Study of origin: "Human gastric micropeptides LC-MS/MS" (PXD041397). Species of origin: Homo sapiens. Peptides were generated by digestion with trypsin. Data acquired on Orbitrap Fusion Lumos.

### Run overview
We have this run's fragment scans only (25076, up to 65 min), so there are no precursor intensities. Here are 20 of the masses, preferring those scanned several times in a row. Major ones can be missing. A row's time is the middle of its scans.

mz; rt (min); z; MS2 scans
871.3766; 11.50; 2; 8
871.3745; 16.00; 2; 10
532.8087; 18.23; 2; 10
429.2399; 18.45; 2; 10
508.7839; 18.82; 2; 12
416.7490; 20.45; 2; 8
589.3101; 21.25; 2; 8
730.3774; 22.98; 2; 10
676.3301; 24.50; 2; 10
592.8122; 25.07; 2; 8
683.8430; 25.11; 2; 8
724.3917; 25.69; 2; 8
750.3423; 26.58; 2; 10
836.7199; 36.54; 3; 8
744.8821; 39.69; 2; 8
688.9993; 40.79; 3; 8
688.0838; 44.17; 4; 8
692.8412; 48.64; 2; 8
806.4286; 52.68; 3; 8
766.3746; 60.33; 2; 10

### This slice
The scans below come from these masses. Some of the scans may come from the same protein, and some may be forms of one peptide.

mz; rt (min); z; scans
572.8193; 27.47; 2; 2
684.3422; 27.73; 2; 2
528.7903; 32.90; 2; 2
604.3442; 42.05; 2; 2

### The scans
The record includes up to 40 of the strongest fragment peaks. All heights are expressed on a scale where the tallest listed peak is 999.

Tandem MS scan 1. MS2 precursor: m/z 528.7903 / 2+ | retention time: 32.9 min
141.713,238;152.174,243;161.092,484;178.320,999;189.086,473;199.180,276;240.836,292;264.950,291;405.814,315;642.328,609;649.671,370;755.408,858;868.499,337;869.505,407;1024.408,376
Matched peaks: 642.328 = y(5), 755.408 = y(6), 868.499 = y(7), 189.086 = b(2), 161.092 = a(2)
Possible peptides:
  STILFNAYK (90%)
From: Intraflagellar transport protein 52 homolog (IFT52, Q9Y366)

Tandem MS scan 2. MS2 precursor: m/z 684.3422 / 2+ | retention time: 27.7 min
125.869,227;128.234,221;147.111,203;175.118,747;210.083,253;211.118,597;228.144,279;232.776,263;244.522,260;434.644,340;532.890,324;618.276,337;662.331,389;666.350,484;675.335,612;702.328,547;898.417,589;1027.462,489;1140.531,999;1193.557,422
Matched peaks: 175.118 = y(1), 666.350 = y(5), 898.417 = y(7), 1027.462 = y(8), 1140.531 = y(9), 228.144 = b(2), 702.328 = b(6), 1193.557 = b(10), 211.118 = b(2)-NH3, 675.335 = prec-H2O 2+
Possible peptides:
  ARLECEINTYR (99%)
From: Keratin, type I cuticular Ha3-II (KRT33B, Q14525) (or a close relative), a common contaminant

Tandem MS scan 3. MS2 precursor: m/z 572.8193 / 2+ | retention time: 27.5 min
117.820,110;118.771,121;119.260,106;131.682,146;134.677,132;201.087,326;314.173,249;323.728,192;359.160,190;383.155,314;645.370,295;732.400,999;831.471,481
Matched peaks: 645.370 = y(6), 732.400 = y(7), 831.471 = y(8), 201.087 = b(2), 314.173 = b(3)
Possible peptides:
  EALVSSGVLNR (90%)
From: Intraflagellar transport protein 52 homolog (IFT52, Q9Y366)

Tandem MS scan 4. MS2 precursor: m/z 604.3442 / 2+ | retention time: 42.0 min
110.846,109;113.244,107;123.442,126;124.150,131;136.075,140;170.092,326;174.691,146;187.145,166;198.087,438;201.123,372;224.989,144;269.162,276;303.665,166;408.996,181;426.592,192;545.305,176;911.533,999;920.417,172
Matched peaks: nothing assigned
Possible peptides: unknown

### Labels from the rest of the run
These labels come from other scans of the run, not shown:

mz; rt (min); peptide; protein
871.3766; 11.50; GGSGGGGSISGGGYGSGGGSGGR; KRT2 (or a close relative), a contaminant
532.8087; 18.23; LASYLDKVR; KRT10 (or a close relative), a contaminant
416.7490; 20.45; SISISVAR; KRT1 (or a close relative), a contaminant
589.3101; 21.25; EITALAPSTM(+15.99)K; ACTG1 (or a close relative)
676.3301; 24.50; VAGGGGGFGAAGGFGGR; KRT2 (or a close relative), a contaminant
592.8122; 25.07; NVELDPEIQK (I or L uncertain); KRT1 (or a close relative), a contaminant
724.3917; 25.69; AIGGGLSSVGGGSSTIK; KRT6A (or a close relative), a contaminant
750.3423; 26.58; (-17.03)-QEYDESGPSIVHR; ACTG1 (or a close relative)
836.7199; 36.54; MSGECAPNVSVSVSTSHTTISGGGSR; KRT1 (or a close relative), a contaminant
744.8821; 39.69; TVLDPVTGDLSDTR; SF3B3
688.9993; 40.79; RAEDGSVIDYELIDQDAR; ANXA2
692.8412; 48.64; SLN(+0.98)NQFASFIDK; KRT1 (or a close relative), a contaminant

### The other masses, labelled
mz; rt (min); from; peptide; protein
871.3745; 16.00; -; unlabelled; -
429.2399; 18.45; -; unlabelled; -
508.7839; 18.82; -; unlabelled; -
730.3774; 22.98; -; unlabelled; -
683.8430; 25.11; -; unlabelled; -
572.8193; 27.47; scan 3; EALVSSGVLNR; IFT52
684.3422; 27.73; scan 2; ARLECEINTYR; KRT33B (or a close relative), a contaminant
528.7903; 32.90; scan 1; STILFNAYK; IFT52
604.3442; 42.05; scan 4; unlabelled; -
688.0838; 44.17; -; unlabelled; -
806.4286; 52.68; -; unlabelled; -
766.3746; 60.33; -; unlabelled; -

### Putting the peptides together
- Scans 1 and 3: 2 peptides of Intraflagellar transport protein 52 homolog (IFT52, Q9Y366). These scans cover residues 7-15 and 128-138 of its 437 residues.